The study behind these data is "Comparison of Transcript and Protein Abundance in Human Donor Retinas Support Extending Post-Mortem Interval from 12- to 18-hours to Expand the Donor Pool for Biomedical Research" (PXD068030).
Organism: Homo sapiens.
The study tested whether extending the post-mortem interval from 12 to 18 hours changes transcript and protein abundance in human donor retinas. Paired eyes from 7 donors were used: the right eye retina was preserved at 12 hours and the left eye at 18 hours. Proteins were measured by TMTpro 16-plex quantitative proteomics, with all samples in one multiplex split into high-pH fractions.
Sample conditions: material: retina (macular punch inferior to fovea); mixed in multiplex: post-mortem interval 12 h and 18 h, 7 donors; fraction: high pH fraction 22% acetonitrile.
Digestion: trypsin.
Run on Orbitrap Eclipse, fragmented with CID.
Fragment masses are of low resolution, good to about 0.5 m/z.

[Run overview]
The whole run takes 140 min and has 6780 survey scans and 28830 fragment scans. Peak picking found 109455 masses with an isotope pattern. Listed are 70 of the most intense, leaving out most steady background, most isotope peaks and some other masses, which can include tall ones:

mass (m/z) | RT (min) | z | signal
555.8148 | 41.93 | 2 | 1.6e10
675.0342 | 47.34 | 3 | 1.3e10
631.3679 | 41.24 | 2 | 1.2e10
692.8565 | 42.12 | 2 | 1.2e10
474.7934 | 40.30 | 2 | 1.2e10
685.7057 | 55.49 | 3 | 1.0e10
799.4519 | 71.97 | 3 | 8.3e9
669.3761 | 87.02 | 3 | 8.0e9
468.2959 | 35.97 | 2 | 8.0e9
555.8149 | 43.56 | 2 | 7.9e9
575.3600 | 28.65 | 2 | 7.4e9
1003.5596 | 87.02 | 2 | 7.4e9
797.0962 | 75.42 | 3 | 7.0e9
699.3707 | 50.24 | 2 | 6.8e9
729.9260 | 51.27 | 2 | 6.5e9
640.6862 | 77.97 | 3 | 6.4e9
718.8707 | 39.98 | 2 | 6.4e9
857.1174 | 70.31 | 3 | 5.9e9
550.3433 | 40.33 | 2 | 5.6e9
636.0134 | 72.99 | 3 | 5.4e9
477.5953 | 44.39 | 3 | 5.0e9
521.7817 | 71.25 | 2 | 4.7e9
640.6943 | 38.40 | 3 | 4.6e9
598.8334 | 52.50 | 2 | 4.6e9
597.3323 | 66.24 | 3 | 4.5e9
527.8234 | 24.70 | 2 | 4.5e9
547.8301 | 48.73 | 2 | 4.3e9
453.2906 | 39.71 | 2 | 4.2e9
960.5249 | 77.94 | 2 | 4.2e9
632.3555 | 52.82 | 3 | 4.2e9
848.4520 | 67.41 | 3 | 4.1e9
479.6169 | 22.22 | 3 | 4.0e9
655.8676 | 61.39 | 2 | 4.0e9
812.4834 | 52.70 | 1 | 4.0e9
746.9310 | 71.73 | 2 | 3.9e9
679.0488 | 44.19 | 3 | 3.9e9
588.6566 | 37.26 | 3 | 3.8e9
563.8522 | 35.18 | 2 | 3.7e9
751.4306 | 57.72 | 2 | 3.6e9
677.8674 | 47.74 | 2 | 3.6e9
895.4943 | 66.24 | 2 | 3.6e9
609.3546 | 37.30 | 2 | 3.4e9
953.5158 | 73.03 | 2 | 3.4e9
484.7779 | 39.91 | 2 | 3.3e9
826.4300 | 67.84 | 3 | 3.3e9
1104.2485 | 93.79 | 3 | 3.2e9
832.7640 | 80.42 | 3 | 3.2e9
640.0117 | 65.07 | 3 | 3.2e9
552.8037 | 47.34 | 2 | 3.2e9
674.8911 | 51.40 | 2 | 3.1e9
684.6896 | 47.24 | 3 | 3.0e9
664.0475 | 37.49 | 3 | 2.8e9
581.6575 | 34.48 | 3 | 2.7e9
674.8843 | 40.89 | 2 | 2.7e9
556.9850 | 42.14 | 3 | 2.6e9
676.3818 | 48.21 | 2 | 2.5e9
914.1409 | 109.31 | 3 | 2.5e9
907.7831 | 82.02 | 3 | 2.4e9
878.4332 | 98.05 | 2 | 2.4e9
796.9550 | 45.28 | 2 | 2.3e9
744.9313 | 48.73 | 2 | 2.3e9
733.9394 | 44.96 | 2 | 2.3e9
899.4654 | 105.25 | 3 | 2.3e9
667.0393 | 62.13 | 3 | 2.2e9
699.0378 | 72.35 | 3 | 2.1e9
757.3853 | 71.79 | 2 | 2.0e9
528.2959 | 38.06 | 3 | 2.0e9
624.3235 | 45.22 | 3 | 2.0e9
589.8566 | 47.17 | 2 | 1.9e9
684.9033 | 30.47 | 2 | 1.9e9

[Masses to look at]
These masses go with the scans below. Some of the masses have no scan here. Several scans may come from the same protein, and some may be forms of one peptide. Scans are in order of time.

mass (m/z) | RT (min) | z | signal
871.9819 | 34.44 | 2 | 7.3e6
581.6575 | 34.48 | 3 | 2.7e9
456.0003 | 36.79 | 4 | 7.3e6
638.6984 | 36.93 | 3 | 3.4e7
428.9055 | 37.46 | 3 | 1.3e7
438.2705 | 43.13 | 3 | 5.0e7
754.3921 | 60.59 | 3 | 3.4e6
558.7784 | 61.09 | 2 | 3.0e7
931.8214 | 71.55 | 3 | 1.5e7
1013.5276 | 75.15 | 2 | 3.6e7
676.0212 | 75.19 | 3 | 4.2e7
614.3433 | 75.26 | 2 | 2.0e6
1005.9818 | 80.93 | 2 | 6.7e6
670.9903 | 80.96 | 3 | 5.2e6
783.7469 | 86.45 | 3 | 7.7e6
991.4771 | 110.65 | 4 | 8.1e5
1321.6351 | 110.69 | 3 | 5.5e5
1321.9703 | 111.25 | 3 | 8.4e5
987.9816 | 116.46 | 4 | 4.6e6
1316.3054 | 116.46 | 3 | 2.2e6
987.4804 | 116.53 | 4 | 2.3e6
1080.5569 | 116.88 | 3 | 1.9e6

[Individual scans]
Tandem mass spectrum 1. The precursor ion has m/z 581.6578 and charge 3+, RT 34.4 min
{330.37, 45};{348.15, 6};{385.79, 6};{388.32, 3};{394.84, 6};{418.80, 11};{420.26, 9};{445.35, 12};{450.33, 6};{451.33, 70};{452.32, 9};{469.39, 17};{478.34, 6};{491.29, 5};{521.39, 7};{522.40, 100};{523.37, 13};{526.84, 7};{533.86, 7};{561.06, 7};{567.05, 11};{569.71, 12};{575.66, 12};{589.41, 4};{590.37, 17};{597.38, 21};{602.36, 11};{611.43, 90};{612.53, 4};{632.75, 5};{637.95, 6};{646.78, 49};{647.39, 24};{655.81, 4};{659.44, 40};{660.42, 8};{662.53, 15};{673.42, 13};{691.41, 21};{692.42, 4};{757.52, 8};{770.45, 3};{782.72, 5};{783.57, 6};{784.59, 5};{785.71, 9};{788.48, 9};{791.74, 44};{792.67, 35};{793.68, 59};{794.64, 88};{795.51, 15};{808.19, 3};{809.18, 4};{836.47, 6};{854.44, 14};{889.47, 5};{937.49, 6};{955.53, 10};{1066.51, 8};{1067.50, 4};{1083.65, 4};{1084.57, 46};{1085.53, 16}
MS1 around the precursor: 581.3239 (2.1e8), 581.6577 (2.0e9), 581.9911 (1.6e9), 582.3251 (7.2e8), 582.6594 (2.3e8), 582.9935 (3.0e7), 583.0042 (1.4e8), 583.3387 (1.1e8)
Candidate: [TMTpro]-DAVTYTEHAK[TMTpro]
ID confidence: very high
Runners-up: nothing close
Source protein: Histone H4 (H4C1, P62805)
Peak annotations: {"522.40": "y2+", "611.43": "b8++", "451.33": "y1+", "646.78": "b9++", "1084.57": "b7+", "330.37": "y3++", "659.44": "y3+", "691.41": "b4+", "469.39": "b6-H2O++", "590.37": "b3+", "1085.53": "b7+ M+1", "662.53": "y9++", "854.44": "b5+", "523.37": "y2+ M+1", "673.42": "b4-H2O+", "445.35": "y5++", "575.66": "precursor-H2O+++", "418.80": "b5-H2O++", "602.36": "b8-H2O++", "955.53": "b6+", "420.26": "b1+", "788.48": "y4+", "452.32": "y1+ M+1", "660.42": "y3+ M+1", "1066.51": "b7-H2O+", "533.86": "b7-H2O++", "526.84": "y6++", "394.84": "y4++", "478.34": "b6++", "836.47": "b5-H2O+", "937.49": "b6-H2O+", "889.47": "y5+", "491.29": "b2+", "692.42": "b4+ M+1", "1067.50": "b7-H2O+ M+1", "770.45": "y4-H2O+"}

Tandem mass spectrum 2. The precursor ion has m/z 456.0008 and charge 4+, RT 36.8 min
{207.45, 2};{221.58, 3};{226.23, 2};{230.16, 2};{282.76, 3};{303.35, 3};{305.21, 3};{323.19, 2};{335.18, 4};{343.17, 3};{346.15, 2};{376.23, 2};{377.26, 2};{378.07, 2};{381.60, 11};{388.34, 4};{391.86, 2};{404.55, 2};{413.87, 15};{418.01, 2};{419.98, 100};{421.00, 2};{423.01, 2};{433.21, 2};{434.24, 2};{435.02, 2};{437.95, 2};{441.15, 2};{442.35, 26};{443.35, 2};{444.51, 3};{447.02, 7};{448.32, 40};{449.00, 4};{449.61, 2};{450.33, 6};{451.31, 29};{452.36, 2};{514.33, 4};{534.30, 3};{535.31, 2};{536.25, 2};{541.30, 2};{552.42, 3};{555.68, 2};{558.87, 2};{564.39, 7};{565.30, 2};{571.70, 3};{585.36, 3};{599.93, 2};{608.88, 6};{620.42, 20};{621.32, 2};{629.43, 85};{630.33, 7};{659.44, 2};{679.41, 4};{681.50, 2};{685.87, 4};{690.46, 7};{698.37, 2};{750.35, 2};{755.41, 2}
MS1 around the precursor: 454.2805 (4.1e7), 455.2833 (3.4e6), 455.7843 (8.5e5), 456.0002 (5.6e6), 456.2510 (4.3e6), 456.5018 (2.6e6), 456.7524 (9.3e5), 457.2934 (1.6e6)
Candidate: [TMTpro]-HYLGHN[Deamidated]DDIK[TMTpro]
ID confidence: high
Runners-up: nothing close
Source protein: Echinoderm microtubule-associated protein-like 2 (EML2, O95834)
Peak annotations: {"419.98": "b8+++", "629.43": "b8++", "451.31": "y1+", "442.35": "b1+", "620.42": "b8-H2O++", "381.60": "b7+++", "564.39": "y2+", "608.88": "y8++", "679.41": "y3+", "552.42": "y7++", "443.35": "b1+ M+1", "452.36": "y1+ M+1", "565.30": "y2+ M+1"}

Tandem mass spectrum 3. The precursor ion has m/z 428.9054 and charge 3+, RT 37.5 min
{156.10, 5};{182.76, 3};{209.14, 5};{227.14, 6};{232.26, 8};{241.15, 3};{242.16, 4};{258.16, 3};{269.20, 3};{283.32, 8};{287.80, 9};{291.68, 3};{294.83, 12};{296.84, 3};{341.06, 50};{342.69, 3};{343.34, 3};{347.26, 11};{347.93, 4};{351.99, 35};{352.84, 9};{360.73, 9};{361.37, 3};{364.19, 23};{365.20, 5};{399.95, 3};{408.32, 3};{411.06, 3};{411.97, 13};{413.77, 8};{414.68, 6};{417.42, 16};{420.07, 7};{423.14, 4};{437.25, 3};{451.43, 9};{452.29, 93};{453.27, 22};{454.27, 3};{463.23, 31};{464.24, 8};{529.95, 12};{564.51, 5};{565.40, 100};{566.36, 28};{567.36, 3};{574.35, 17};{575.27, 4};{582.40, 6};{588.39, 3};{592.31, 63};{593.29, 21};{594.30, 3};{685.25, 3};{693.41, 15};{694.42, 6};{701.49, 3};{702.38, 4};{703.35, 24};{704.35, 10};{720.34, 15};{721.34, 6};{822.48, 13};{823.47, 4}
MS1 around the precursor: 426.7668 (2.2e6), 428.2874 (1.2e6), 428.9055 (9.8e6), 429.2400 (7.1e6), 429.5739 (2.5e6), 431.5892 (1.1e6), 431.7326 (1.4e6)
Candidate: [TMTpro]-FIQEVHAH
ID confidence: very high
Runners-up: nothing close
Source protein: Tyrosine-protein phosphatase non-receptor type 23 (PTPN23, Q9H3S7)
Peak annotations: {"565.40": "b2+ or b7++", "452.29": "b1+", "592.31": "y5+", "463.23": "y4+", "703.35": "y6-NH3+", "364.19": "y3+", "453.27": "b1+ M+1", "593.29": "y5+ M+1", "417.42": "y7++", "720.34": "y6+", "693.41": "b3+", "411.97": "b4++", "822.48": "b4+", "529.95": "b6++", "704.35": "y6-NH3+ M+1", "360.73": "y6++", "287.80": "y5-H2O++", "283.32": "b2++", "464.24": "y4+ M+1", "232.26": "y4++", "721.34": "y6+ M+1", "694.42": "b3+ M+1", "227.14": "y2+", "156.10": "y1+", "365.20": "y3+ M+1", "209.14": "y2-H2O+", "823.47": "b4+ M+1", "702.38": "y6-H2O+", "296.84": "y5++"}

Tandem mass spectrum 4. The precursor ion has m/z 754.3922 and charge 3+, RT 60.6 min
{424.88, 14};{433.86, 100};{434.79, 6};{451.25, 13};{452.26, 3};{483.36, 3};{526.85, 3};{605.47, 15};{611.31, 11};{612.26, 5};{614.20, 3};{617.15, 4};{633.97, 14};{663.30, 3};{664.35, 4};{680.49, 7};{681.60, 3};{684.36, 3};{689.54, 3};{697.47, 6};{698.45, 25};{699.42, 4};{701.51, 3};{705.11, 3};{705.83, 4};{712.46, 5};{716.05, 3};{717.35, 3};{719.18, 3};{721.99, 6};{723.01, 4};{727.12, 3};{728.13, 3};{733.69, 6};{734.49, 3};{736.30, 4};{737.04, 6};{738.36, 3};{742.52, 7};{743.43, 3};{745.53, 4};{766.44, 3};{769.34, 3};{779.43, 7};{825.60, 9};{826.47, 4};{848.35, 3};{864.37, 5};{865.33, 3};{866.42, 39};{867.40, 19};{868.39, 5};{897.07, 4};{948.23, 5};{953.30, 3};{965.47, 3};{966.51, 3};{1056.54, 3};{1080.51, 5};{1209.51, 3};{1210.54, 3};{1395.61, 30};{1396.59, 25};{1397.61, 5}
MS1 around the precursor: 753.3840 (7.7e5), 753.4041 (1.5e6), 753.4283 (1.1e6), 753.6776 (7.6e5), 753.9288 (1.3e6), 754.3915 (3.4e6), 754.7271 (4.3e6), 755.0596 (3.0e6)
Candidate: [TMTpro]-YLVVN[Deamidated]ADEGEPGTC[Carbamidomethyl]K[TMTpro]
ID confidence: high
Runners-up: nothing close
Source protein: NADH dehydrogenase [ubiquinone] flavoprotein 1, mitochondrial (NDUFV1, P49821)
Peak annotations: {"433.86": "y5++", "866.42": "y5+", "1395.61": "b10+", "698.45": "b10++", "1396.59": "b10+ M+1", "867.40": "y5+ M+1", "605.47": "b8++", "424.88": "y5-H2O++", "633.97": "b9++", "451.25": "y1+", "611.31": "y2+", "825.60": "b13++", "779.43": "b4+", "680.49": "b3+", "612.26": "y2+ M+1", "712.46": "y3+", "1080.51": "b7+", "965.47": "b6+", "684.36": "y10++", "452.26": "y1+ M+1", "1209.51": "b8+", "526.85": "y7++", "769.34": "y4+", "681.60": "b3+ M+1", "1210.54": "b8+ M+1", "966.51": "b6+ M+1"}

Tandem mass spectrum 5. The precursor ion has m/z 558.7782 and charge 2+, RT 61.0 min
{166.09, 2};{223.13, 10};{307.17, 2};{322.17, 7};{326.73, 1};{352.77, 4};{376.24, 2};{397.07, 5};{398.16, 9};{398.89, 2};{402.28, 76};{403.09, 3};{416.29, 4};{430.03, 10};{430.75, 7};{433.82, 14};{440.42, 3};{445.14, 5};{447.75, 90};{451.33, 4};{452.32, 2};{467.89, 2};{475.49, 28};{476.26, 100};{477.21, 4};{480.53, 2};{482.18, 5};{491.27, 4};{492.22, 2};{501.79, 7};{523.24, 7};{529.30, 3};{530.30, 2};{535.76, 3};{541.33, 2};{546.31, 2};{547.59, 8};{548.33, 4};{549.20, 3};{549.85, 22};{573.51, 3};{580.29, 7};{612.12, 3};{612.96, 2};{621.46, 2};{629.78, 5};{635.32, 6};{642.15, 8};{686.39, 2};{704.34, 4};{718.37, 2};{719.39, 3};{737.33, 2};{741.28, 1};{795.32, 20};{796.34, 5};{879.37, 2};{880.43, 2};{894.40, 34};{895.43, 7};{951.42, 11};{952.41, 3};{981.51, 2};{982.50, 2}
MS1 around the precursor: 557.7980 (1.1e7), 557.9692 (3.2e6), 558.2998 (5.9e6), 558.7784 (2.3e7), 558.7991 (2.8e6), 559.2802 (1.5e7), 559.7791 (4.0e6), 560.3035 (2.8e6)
Candidate: [TMTpro]-AVC[Carbamidomethyl]C[Carbamidomethyl]VGF
ID confidence: very high
Runners-up: nothing close
Source protein: Echinoderm microtubule-associated protein-like 2 (EML2, O95834)
Peak annotations: {"894.40": "b5+", "549.85": "precursor-H2O++", "795.32": "b4+", "951.42": "b6+", "223.13": "y2+", "642.15": "y5+", "895.43": "b5+ M+1", "322.17": "y3+", "635.32": "b3+", "796.34": "b4+ M+1", "482.18": "y4+", "952.41": "b6+ M+1", "166.09": "y1+", "376.24": "b1+"}

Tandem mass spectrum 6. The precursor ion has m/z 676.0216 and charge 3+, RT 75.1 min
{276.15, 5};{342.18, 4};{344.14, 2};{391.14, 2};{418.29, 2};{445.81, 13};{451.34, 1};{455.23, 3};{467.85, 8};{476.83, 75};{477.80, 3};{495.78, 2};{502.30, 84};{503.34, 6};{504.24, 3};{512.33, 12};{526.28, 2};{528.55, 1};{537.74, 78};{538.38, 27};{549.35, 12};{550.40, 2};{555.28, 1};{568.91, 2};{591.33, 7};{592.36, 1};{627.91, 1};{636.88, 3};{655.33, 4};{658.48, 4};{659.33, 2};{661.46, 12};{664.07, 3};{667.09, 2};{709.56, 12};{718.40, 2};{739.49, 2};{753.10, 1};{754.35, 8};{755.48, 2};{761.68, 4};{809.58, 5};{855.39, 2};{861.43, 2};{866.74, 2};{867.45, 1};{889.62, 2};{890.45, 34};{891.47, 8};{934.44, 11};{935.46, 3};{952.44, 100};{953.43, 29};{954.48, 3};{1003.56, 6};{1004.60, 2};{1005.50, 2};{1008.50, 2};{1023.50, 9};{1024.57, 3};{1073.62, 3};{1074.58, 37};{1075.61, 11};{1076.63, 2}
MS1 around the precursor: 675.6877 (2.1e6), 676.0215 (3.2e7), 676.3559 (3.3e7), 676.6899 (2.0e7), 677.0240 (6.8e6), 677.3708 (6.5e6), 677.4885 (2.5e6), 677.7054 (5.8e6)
Candidate: [TMTpro]-MIPDELAPTYSLDTR
ID confidence: very high
Runners-up: nothing close
Source protein: Echinoderm microtubule-associated protein-like 2 (EML2, O95834)
Peak annotations: {"952.44": "y8+", "502.30": "b6++", "537.74": "b7++", "476.83": "y8++", "1074.58": "b7+", "890.45": "b5+", "953.43": "y8+ M+1", "445.81": "b5++", "512.33": "y9++", "549.35": "b2+", "709.56": "b10-H2O++", "934.44": "y8-H2O+", "1075.61": "b7+ M+1", "1023.50": "y9+", "467.85": "y8-H2O++", "754.35": "y6+", "891.47": "b5+ M+1", "591.33": "y5+", "1003.56": "b6+", "809.58": "b12-H2O++", "276.15": "y2+", "636.88": "b9++", "1024.57": "y9+ M+1", "1004.60": "b6+ M+1", "739.49": "y13++", "568.91": "y10++", "855.39": "y7+", "391.14": "y3+", "550.40": "b2+ M+1", "755.48": "y6+ M+1", "592.36": "y5+ M+1"}

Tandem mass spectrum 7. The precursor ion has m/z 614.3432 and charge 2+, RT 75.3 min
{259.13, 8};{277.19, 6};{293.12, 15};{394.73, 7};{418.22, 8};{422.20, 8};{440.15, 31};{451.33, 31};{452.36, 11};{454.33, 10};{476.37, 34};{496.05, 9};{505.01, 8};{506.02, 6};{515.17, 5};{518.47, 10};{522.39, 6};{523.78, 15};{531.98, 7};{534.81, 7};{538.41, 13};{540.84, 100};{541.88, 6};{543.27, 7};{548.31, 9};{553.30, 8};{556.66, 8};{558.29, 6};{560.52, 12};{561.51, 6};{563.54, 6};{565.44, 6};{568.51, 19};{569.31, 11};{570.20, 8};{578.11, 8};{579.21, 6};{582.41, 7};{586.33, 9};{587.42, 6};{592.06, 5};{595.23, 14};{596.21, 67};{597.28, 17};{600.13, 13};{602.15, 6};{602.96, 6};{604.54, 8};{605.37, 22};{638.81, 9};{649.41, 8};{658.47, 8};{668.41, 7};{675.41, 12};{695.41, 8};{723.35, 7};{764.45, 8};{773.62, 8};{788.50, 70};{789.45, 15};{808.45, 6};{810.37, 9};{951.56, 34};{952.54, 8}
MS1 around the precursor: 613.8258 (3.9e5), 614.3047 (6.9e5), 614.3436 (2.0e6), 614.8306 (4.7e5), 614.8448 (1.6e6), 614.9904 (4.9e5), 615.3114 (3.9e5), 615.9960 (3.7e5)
Candidate: [TMTpro]-ISGLIYEE
ID confidence: very high
Runners-up: nothing close
Source protein: Histone H4 (H4C1, P62805)
Peak annotations: {"788.50": "b5+", "951.56": "b6+", "440.15": "y3+", "605.37": "precursor-H2O++", "789.45": "b5+ M+1", "675.41": "b4+", "810.37": "y7+", "553.30": "y4+", "422.20": "y3-H2O+", "952.54": "b6+ M+1", "418.22": "b1+", "259.13": "y2-H2O+", "723.35": "y6+", "277.19": "y2+"}

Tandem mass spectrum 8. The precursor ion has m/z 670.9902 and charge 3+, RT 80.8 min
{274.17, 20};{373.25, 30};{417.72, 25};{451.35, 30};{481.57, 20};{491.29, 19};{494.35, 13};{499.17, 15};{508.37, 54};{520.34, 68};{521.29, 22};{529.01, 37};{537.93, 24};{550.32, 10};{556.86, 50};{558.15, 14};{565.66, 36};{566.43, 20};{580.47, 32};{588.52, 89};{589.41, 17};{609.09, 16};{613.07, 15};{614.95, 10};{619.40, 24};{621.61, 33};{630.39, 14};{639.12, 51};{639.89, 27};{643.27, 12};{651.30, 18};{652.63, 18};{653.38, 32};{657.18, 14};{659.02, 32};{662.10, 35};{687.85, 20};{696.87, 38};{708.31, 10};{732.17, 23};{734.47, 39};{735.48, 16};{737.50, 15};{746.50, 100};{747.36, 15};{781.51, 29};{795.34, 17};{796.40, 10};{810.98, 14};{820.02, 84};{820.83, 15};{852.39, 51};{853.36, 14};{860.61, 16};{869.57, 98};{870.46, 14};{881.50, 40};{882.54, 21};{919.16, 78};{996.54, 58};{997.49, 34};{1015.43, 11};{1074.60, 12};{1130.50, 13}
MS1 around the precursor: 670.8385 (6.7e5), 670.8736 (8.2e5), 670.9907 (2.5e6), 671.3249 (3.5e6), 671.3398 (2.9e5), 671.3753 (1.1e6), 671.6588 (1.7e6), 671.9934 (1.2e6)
Candidate: [TMTpro]-N[Deamidated]AC[Carbamidomethyl]GSGYDFDVFVVR
ID confidence: very high
Runners-up: nothing close
Source protein: NADH dehydrogenase [ubiquinone] flavoprotein 1, mitochondrial (NDUFV1, P49821)
Peak annotations: {"746.50": "b11++", "869.57": "b13++", "820.02": "b12++", "919.16": "b14++", "520.34": "y4+", "996.54": "y8+", "508.37": "b7++", "852.39": "b6+", "639.12": "b9++", "556.86": "b8-H2O++", "881.50": "y7+", "734.47": "y6+", "696.87": "b10++", "565.66": "b8++", "997.49": "y8+ M+1", "580.47": "y9++", "373.25": "y3+", "619.40": "y5+", "521.29": "y4+ M+1", "882.54": "y7+ M+1", "687.85": "b10-H2O++", "274.17": "y2+", "491.29": "b2+", "651.30": "b3+", "652.63": "y11++", "795.34": "b5+", "609.09": "y10++", "860.61": "b13-H2O++", "735.48": "y6+ M+1", "499.17": "y8++ or b7-H2O++", "737.50": "b11-H2O++", "853.36": "b6+ M+1", "630.39": "b9-H2O++", "810.98": "b12-H2O++", "1130.50": "b8+", "1015.43": "b7+", "708.31": "b4+"}

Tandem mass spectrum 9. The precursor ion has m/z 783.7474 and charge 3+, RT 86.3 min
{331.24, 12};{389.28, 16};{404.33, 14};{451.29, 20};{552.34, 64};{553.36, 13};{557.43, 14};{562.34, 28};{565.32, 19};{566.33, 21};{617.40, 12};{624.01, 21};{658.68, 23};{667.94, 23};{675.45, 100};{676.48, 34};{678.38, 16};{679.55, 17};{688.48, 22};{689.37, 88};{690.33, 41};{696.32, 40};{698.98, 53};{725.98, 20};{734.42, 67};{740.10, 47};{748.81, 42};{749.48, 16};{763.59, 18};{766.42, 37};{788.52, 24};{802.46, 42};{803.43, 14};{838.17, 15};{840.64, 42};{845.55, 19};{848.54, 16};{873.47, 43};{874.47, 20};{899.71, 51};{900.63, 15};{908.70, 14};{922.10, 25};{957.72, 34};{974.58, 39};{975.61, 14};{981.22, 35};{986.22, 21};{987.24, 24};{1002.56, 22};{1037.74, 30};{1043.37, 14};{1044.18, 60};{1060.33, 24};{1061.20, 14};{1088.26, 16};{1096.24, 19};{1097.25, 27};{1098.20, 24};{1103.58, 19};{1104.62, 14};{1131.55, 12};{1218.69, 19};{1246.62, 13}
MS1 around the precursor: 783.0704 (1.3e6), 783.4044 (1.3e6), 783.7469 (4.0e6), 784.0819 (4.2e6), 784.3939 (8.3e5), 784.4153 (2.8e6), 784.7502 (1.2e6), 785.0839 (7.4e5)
Candidate: [TMTpro]-VSALLGEEDEEALHYLTR
ID confidence: very high
Runners-up: nothing close
Source protein: Protein SET (SET, Q01105)
Peak annotations: {"675.45": "b4+", "689.37": "y5+", "552.34": "y4+", "899.71": "b14++", "873.47": "y7+", "802.46": "y6+", "690.33": "y5+ M+1", "974.58": "b7+", "981.22": "b15++", "676.48": "b4+ M+1", "1037.74": "b16++", "562.34": "b3+", "788.52": "b5+", "688.48": "y11++", "1002.56": "y8+", "566.33": "y9++", "624.01": "y10++", "874.47": "y7+ M+1", "845.55": "b6+", "1103.58": "b8+", "1218.69": "b9+", "389.28": "y3+", "1088.26": "b17++", "838.17": "y14++", "404.33": "b1+", "975.61": "b7+ M+1", "803.43": "y6+ M+1", "557.43": "y9-H2O++", "1104.62": "b8+ M+1", "553.36": "y4+ M+1", "1246.62": "y10+", "1131.55": "y9+"}

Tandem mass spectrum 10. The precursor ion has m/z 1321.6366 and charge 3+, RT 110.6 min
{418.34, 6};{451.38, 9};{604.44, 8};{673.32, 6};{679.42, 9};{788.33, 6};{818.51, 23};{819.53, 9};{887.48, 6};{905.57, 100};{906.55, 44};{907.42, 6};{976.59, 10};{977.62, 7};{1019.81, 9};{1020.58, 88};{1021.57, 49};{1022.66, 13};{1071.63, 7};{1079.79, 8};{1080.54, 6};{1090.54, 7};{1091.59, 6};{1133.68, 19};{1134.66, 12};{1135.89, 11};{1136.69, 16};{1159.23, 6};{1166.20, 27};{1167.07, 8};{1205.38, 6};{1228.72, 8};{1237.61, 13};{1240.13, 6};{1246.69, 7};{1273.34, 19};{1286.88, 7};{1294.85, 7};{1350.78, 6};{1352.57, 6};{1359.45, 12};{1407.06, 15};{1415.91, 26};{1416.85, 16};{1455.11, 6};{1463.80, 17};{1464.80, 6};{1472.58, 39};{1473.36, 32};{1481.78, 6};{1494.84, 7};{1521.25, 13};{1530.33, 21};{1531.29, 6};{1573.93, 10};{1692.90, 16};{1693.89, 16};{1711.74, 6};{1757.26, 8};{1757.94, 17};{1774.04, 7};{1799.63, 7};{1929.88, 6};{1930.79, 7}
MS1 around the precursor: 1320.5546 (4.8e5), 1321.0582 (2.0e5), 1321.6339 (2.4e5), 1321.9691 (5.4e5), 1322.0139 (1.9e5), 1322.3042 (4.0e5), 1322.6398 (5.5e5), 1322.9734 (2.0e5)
Candidate: [TMTpro]-LWTLSANDM[Oxidation]EDDSMDLIDSDELLDPEDLK[TMTpro]
ID confidence: high
Runners-up: [TMTpro]-LWTLSANDMEDDSM[Oxidation]DLIDSDELLDPEDLK[TMTpro], very low
These differ only in where the modification sits.
Source protein: Anamorsin (CIAPIN1, Q6FI81)
Peak annotations (first sequence): {"905.57": "y5+ or b5+", "1020.58": "y6+", "1021.57": "y6+ M+1", "1472.58": "b23++", "1415.91": "b22++", "818.51": "b4+", "1133.68": "y7+", "1693.89": "y12+ M+1", "1692.90": "y12+", "1134.66": "y7+ M+1", "1359.45": "b21++", "976.59": "b6+", "819.53": "b4+ M+1", "451.38": "y1+", "679.42": "y3+", "604.44": "b2+", "1079.79": "b16++", "1228.72": "y8-H2O+", "1757.26": "b28++", "1930.79": "b14+ M+1", "1294.85": "b20++", "1090.54": "b7+", "1246.69": "y8+", "977.62": "b6+ M+1", "1481.78": "b10+", "1711.74": "b12+", "1352.57": "b9+", "1091.59": "b7+ M+1", "418.34": "b1+", "1929.88": "b14+"}

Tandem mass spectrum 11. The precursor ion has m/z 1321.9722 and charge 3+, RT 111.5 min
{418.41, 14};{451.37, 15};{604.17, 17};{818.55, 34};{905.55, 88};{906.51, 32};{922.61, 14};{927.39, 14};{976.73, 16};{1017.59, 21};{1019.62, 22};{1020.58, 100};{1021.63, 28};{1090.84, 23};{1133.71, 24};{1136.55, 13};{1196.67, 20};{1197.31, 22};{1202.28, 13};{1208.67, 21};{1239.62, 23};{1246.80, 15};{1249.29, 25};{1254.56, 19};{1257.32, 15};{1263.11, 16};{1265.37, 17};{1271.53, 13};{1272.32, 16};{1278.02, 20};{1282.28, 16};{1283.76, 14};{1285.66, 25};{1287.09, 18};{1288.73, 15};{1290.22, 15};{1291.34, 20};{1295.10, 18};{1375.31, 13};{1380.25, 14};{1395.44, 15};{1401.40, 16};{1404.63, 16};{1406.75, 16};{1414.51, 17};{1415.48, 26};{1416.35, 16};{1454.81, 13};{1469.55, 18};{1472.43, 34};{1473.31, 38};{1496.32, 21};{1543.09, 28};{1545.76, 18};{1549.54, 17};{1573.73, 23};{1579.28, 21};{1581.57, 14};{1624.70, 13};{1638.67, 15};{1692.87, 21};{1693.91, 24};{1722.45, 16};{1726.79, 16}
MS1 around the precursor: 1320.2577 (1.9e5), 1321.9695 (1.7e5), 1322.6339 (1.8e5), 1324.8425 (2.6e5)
Candidate: [TMTpro]-LWTLSANDM[Oxidation]EDDSMDLIDSDELLDPEDLK[TMTpro] selected as M+1
ID confidence: low
Runners-up: [TMTpro]-LWTLSANDMEDDSM[Oxidation]DLIDSDELLDPEDLK[TMTpro] selected as M+1, low
These differ only in where the modification sits.
Source protein: Anamorsin (CIAPIN1, Q6FI81)
Peak annotations (first sequence): {"1020.58": "y6+", "905.55": "y5+ or b5+", "1472.43": "b23++", "818.55": "b4+", "1021.63": "y6+ M+1", "1285.66": "b20-H2O++", "1133.71": "y7+", "1692.87": "y12+", "1017.59": "y15++", "976.73": "b6+", "1406.75": "b22-H2O++", "451.37": "y1+", "1246.80": "y8+", "418.41": "b1+"}

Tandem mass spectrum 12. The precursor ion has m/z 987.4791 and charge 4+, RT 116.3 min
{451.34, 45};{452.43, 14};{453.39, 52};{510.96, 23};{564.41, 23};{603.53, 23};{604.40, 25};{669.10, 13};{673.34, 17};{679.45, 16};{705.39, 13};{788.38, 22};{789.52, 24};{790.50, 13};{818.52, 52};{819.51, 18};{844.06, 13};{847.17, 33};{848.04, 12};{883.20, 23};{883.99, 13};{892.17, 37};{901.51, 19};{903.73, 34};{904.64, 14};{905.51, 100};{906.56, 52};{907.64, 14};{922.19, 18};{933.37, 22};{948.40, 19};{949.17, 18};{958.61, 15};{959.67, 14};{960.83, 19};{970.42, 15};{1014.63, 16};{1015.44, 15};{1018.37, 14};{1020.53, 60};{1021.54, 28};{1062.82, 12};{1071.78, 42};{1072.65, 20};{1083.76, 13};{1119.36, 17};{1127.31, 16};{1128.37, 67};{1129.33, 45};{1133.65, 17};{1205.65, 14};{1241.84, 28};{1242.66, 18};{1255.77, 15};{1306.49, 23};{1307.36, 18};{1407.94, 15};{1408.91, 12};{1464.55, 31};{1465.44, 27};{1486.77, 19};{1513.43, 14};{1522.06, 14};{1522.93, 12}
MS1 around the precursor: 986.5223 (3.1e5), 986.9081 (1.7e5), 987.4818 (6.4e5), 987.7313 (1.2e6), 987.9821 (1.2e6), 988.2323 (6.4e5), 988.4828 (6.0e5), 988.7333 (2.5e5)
Relative to scan 10, the neutral mass is about 16.00 Da lighter. Shared peaks include scan 10's b2+, b4+, y1+, y3+, y6+ and y7+. Moved by the same mass, divided by the ion's charge: scan 10's b16++ to 1071.78, b22++ to 1407.94, b23++ to 1464.55.
Candidate: [TMTpro]-LWTLSANDMEDDSMDLIDSDELLDPEDLK[TMTpro]
ID confidence: very high
Runners-up: nothing close
Source protein: Anamorsin (CIAPIN1, Q6FI81)
Peak annotations: {"905.51": "y5+ or b5+", "1128.37": "b17++", "1020.53": "y6+", "818.52": "b4+", "453.39": "y5++ or b5++", "451.34": "y1+", "1071.78": "b16++", "903.73": "y13++", "847.17": "y12++", "1464.55": "b23++", "1241.84": "y19++", "1021.54": "y6+ M+1", "604.40": "b2+", "789.52": "y11++", "510.96": "y6++", "564.41": "y2+", "948.40": "b14-H2O++", "819.51": "b4+ M+1", "1133.65": "y7+", "679.45": "y3+", "1407.94": "b22++", "958.61": "b6-H2O+", "1205.65": "b8+", "452.43": "y1+ M+1", "1522.06": "y24++ or b24++", "705.39": "b3+"}

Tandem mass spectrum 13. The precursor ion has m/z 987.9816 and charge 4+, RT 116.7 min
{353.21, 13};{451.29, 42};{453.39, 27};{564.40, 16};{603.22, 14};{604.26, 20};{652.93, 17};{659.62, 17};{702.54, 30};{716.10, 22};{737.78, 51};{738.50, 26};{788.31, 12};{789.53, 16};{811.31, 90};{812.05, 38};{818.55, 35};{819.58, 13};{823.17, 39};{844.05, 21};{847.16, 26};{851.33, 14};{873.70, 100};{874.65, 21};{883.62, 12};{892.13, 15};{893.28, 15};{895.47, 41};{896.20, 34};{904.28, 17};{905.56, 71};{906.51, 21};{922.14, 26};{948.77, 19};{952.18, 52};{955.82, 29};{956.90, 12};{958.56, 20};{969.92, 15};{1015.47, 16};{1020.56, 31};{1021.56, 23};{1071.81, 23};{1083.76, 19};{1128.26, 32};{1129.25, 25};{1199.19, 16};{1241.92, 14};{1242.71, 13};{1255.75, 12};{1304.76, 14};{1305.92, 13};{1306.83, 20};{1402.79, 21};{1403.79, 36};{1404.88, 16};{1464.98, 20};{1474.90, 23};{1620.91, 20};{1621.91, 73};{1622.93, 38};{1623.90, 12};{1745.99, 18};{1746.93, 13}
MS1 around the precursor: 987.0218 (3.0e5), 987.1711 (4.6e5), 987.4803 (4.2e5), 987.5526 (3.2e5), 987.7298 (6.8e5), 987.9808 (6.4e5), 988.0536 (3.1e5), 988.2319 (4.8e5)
Candidate: [TMTpro]-LWTLSANDMEDDSMDLIDSDELLDPEDLK[TMTpro] selected as M+2
ID confidence: high
Runners-up: nothing close
Source protein: Anamorsin (CIAPIN1, Q6FI81)
Peak annotations: {"1621.91": "y26++", "905.56": "y5+ or b5+", "451.29": "y1+", "818.55": "b4+", "1128.26": "b17++", "1020.56": "y6+", "453.39": "y5++ or b5++", "847.16": "y12++", "1071.81": "b16++", "1021.56": "y6+ M+1", "958.56": "b6-H2O+", "604.26": "b2+", "789.53": "y11++", "564.40": "y2+", "892.13": "b13++", "1241.92": "y19++", "353.21": "b3++", "819.58": "b4+ M+1"}

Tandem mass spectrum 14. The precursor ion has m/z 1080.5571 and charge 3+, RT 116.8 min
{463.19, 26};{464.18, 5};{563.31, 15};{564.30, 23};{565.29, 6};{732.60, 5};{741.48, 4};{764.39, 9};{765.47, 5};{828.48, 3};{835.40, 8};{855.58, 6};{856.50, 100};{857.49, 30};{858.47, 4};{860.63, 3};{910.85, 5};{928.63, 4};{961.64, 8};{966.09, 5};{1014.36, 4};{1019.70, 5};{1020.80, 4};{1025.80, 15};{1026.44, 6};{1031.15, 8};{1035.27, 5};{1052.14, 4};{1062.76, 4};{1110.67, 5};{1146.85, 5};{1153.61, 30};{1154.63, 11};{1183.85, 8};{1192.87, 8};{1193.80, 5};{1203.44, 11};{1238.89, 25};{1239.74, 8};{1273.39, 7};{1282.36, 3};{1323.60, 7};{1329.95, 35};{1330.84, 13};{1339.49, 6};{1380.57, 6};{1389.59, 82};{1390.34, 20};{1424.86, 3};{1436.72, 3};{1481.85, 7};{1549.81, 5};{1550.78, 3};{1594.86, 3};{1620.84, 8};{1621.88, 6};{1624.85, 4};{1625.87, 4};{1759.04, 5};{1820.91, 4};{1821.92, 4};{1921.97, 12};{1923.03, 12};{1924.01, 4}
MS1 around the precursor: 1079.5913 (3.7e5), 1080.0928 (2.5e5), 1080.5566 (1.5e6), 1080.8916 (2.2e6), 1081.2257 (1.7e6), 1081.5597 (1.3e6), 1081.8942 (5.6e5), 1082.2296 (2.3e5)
Candidate: [TMTpro]-EEPPVPEAPSSGPPSSSLELLASLTPEAF
ID confidence: high
Runners-up: nothing close
Source protein: Tyrosine-protein phosphatase non-receptor type 23 (PTPN23, Q9H3S7)
Peak annotations: {"856.50": "b5+", "1389.59": "b25++", "1329.95": "b24-H2O++", "857.49": "b5+ M+1", "1153.61": "b8+", "463.19": "y4+", "1238.89": "b22++", "564.30": "y5+", "563.31": "b2+", "1025.80": "b18++", "1203.44": "b21++", "1154.63": "b8+ M+1", "764.39": "y7+", "835.40": "y8+", "1481.85": "b12+", "565.29": "y5+ M+1", "765.47": "y7+ M+1", "1759.04": "y17+", "464.18": "y4+ M+1", "828.48": "a5+", "1282.36": "b23++", "1424.86": "b11+"}

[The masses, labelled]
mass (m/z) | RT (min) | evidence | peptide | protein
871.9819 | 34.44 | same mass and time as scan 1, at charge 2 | [TMTpro]-DAVTYTEHAK[TMTpro] | H4C1
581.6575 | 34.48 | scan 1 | [TMTpro]-DAVTYTEHAK[TMTpro] | H4C1
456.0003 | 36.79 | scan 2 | [TMTpro]-HYLGHN[Deamidated]DDIK[TMTpro] | EML2
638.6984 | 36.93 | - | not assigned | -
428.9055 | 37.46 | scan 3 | [TMTpro]-FIQEVHAH | PTPN23
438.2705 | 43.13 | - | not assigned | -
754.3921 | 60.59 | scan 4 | [TMTpro]-YLVVN[Deamidated]ADEGEPGTC[Carbamidomethyl]K[TMTpro] | NDUFV1
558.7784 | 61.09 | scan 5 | [TMTpro]-AVC[Carbamidomethyl]C[Carbamidomethyl]VGF | EML2
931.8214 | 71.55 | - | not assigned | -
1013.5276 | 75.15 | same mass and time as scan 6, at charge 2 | [TMTpro]-MIPDELAPTYSLDTR | EML2
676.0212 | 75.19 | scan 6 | [TMTpro]-MIPDELAPTYSLDTR | EML2
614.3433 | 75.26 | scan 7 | [TMTpro]-ISGLIYEE | H4C1
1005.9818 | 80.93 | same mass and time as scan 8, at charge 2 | [TMTpro]-N[Deamidated]AC[Carbamidomethyl]GSGYDFDVFVVR | NDUFV1
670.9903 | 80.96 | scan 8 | [TMTpro]-N[Deamidated]AC[Carbamidomethyl]GSGYDFDVFVVR | NDUFV1
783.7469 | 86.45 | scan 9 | [TMTpro]-VSALLGEEDEEALHYLTR | SET
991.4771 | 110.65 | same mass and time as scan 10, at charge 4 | [TMTpro]-LWTLSANDM[Oxidation]EDDSMDLIDSDELLDPEDLK[TMTpro] (site uncertain) | CIAPIN1
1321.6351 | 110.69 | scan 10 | [TMTpro]-LWTLSANDM[Oxidation]EDDSMDLIDSDELLDPEDLK[TMTpro] (site uncertain) | CIAPIN1
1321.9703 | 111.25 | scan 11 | [TMTpro]-LWTLSANDM[Oxidation]EDDSMDLIDSDELLDPEDLK[TMTpro] selected as M+1 (site uncertain) | CIAPIN1
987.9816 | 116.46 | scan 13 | [TMTpro]-LWTLSANDMEDDSMDLIDSDELLDPEDLK[TMTpro] selected as M+2 | CIAPIN1
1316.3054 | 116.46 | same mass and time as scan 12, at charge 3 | [TMTpro]-LWTLSANDMEDDSMDLIDSDELLDPEDLK[TMTpro] | CIAPIN1
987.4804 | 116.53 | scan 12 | [TMTpro]-LWTLSANDMEDDSMDLIDSDELLDPEDLK[TMTpro] | CIAPIN1
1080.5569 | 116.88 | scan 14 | [TMTpro]-EEPPVPEAPSSGPPSSSLELLASLTPEAF | PTPN23

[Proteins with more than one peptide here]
- Scans 1 and 7: 2 peptides of Histone H4 (H4C1, P62805). These scans cover residues 47-54 and 69-78 of its 103 residues.
- Scans 2, 5 and 6: 3 peptides of Echinoderm microtubule-associated protein-like 2 (EML2, O95834). These scans cover residues 33-47, 100-109 and 161-167 of its 649 residues.
- Scans 3 and 14: 2 peptides of Tyrosine-protein phosphatase non-receptor type 23 (PTPN23, Q9H3S7). These scans cover residues 1370-1377 and 1560-1588 of its 1636 residues.
- Scans 4 and 8: 2 peptides of NADH dehydrogenase [ubiquinone] flavoprotein 1, mitochondrial (NDUFV1, P49821). These scans cover residues 112-126 and 185-199 of its 464 residues.